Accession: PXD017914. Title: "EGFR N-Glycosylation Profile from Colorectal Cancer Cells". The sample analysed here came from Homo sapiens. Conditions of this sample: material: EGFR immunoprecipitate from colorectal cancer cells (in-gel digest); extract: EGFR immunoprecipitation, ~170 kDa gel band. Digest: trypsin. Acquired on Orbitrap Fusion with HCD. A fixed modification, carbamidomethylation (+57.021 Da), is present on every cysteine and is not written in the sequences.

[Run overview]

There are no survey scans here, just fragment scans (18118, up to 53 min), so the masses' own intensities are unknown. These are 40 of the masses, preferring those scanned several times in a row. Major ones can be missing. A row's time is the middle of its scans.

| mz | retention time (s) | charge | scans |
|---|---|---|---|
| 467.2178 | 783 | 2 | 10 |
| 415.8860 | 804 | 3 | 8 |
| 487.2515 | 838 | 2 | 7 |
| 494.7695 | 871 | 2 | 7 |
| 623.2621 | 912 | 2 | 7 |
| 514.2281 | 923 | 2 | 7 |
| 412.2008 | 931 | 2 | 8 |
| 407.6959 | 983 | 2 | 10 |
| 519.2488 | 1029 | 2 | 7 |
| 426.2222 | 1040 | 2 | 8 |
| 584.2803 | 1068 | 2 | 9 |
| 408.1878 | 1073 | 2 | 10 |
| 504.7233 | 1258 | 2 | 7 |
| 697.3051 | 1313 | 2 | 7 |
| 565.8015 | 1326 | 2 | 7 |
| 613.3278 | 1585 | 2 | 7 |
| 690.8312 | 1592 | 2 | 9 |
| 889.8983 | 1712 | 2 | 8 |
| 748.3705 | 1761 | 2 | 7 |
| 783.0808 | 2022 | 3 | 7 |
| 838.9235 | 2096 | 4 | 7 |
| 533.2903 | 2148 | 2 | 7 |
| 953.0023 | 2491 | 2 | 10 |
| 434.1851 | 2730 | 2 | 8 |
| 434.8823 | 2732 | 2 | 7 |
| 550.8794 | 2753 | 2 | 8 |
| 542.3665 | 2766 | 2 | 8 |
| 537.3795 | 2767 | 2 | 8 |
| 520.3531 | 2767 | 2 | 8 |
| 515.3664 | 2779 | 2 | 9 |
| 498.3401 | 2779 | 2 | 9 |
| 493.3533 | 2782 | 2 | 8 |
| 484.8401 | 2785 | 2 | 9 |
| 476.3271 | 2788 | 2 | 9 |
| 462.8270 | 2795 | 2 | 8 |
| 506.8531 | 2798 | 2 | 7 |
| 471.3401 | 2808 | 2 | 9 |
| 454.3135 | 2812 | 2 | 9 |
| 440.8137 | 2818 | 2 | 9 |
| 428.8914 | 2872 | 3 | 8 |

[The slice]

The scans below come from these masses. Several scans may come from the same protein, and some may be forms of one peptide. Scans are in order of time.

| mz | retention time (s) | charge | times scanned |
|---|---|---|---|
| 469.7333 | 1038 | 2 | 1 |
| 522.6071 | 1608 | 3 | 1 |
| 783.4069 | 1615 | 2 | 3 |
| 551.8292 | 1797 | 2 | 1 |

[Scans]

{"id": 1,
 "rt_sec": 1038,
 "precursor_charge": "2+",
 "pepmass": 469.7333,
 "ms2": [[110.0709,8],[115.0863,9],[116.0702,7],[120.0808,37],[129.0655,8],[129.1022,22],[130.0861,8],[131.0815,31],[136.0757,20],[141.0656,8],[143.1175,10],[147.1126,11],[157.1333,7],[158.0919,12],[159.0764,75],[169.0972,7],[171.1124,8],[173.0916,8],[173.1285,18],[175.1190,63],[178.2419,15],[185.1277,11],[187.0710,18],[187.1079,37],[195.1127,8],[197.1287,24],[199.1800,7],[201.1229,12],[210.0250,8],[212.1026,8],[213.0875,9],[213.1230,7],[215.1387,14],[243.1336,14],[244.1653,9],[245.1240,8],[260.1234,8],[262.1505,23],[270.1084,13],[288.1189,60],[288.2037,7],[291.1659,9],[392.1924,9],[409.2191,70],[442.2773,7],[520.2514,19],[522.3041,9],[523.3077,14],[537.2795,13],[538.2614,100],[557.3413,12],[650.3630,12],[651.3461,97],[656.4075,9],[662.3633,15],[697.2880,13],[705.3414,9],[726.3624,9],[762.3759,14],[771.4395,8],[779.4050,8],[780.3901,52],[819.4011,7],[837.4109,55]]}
Ion assignments: y1 175.1190; y2 262.1505; y3 409.2191; y4 538.2614; y5 651.3461; y6 780.3901; y7 837.4109; b2 159.0764; b3 288.1189; y1-NH3 158.0919; y2-NH3 245.1240; y3-NH3 392.1924; y4-H2O 520.2514; y6-H2O 762.3759; y7-H2O 819.4011; b2-H2O 141.0656; b3-H2O 270.1084; a2 131.0815; a3 260.1234; internal GE 187.0710; internal EI-CO 215.1387; internal EI 243.1336; imm(F) 120.0808
Putative peptide: TGEIQ[Deamidated]FSR
Estimated confidence: high
From: Desmoglein-4 (DSG4, Q86SJ6)

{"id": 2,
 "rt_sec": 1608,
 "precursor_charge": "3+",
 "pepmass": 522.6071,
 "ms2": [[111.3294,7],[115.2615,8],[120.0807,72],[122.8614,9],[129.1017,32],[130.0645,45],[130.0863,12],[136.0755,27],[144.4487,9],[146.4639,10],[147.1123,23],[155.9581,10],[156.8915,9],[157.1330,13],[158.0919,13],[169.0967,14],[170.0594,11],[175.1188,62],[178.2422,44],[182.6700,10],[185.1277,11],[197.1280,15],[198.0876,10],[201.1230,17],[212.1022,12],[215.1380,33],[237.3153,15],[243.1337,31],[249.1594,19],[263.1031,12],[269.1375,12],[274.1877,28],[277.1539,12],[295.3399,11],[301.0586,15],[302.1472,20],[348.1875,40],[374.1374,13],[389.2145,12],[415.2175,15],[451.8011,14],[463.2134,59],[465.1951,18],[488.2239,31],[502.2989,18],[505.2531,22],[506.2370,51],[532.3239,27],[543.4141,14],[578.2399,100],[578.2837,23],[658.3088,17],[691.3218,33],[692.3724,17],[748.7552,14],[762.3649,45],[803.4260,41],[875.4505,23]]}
Ion assignments: y1 147.1123; y4 348.1875; y5 463.2134; y6 578.2399; y7 691.3218; y8 762.3649; y9 875.4505; b2 277.1539; b5 578.2837; y1-H2O 129.1017; y1-NH3 130.0863; a2 249.1594; internal TAEI 415.2175; internal YTAE 465.1951; imm(Y) 136.0755
Putative peptide: IYTAEILAIDDGSGK
Estimated confidence: high
From: Desmoglein-4 (DSG4, Q86SJ6)

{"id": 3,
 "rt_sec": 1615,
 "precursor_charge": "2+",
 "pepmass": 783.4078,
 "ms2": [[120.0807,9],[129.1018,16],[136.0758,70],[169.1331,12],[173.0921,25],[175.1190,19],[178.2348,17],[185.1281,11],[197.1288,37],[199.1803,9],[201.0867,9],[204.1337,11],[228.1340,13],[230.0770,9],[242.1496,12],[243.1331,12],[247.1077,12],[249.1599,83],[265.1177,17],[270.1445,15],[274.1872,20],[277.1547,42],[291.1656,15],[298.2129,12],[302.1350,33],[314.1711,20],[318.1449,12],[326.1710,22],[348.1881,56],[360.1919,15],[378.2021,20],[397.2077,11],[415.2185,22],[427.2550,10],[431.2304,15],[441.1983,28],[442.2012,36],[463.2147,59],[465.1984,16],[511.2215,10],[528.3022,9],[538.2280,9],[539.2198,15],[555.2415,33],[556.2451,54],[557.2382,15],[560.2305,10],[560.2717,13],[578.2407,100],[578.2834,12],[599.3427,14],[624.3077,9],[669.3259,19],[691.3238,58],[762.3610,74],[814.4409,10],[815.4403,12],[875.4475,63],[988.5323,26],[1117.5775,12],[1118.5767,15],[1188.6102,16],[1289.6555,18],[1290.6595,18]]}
Same neutral mass as scan 2, at another charge and at about the same time. The peaks in common include that scan's b2, b5, y4, y5, y6, y7, y8 and y9.
Ion assignments: y2 204.1337; y3 291.1656; y4 348.1881; y5 463.2147; y6 578.2407; y7 691.3238; y8 762.3610; y9 875.4475; y10 988.5323; y11 1117.5775; y12 1188.6102; y13 1289.6555; b2 277.1547; b3 378.2021; b5 578.2834; y1-H2O 129.1018; y6-H2O 560.2305; b3-H2O 360.1919; b4-H2O 431.2304; b5-H2O 560.2717; a2 249.1599; internal TA 173.0921; internal LA 185.1281; internal AE 201.0867; internal EI 243.1331; internal YT-H2O 247.1077; internal YT 265.1177; internal ILA 298.2129; internal TAE 302.1350; internal AEI 314.1711; internal TAEI 415.2185; internal AEIL 427.2550; internal YTAE 465.1984; imm(Y) 136.0758; y11+i 1118.5767; y13+i 1290.6595
Putative peptide: IYTAEILAIDDGSGK
Estimated confidence: high
From: Desmoglein-4 (DSG4, Q86SJ6)

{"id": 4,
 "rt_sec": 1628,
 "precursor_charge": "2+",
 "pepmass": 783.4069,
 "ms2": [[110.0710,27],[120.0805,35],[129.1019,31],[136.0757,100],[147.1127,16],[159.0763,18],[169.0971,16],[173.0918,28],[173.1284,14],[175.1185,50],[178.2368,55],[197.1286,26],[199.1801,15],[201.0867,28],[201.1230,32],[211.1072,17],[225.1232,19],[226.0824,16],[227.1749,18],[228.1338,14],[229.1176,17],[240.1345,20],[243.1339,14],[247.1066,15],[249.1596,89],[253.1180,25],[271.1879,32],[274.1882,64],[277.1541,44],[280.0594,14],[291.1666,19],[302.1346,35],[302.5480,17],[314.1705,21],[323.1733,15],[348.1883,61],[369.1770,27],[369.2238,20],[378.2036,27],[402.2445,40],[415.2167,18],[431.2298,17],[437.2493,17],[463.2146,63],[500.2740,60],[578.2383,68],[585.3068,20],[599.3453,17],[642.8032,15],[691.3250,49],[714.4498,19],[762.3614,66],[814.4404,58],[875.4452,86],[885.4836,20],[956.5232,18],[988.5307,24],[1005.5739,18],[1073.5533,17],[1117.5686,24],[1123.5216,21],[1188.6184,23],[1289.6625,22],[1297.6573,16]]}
The same neutral mass as scan 2, at another charge and at about the same time. The peaks in common include that scan's b2, y1, y4, y5, y6, y7, y8 and y9.
Ion assignments: y1 147.1127; y3 291.1666; y4 348.1883; y5 463.2146; y6 578.2383; y7 691.3250; y8 762.3614; y9 875.4452; y10 988.5307; y11 1117.5686; y12 1188.6184; y13 1289.6625; b2 277.1541; b3 378.2036; y1-H2O 129.1019; b4-H2O 431.2298; a2 249.1596; internal TA 173.0918; internal IL-CO 199.1801; internal AE 201.0867; internal ID-CO 201.1230; internal EI-H2O 225.1232; internal IL 227.1749; internal ID 229.1176; internal EI 243.1339; internal TAE 302.1346; internal AEI 314.1705; internal TAEI 415.2167; imm(Y) 136.0757
Putative peptide: IYTAEILAIDDGSGK
Estimated confidence: high
From: Desmoglein-4 (DSG4, Q86SJ6)

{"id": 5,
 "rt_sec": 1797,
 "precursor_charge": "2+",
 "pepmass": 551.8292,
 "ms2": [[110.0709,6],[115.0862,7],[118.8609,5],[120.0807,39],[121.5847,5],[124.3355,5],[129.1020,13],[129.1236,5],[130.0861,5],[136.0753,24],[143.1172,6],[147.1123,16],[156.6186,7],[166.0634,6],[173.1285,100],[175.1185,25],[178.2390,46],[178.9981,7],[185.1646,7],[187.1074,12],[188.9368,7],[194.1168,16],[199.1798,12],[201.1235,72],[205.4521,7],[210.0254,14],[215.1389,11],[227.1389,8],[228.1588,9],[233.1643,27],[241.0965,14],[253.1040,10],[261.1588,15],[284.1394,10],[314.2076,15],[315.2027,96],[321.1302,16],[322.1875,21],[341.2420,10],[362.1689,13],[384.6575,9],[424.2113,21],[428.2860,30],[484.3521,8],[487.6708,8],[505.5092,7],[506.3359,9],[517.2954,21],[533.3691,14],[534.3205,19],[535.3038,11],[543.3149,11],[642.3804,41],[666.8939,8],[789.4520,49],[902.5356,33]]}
Ion assignments: y1 147.1123; y3 315.2027; y4 428.2860; y5 543.3149; y6 642.3804; y7 789.4520; y8 902.5356; b2 201.1235; b3 314.2076; y1-H2O 129.1020; y1-NH3 130.0861; a2 173.1285; internal LF-CO 233.1643; internal LF 261.1588; internal FVD 362.1689; imm(F) 120.0807
Putative peptide: SLLFVDIPAK
Estimated confidence: high
From: Regucalcin (RGN, Q15493)

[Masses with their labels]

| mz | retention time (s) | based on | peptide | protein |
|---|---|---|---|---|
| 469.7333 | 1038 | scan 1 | TGEIQ[Deamidated]FSR | DSG4 |
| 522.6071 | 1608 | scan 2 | IYTAEILAIDDGSGK | DSG4 |
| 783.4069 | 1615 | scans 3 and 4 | IYTAEILAIDDGSGK | DSG4 |
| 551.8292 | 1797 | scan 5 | SLLFVDIPAK | RGN |

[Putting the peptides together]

- Scans 1, 2, 3 and 4: 2 peptides of Desmoglein-4 (DSG4, Q86SJ6). These scans cover residues 443-450 and 463-477 of its 1040 residues.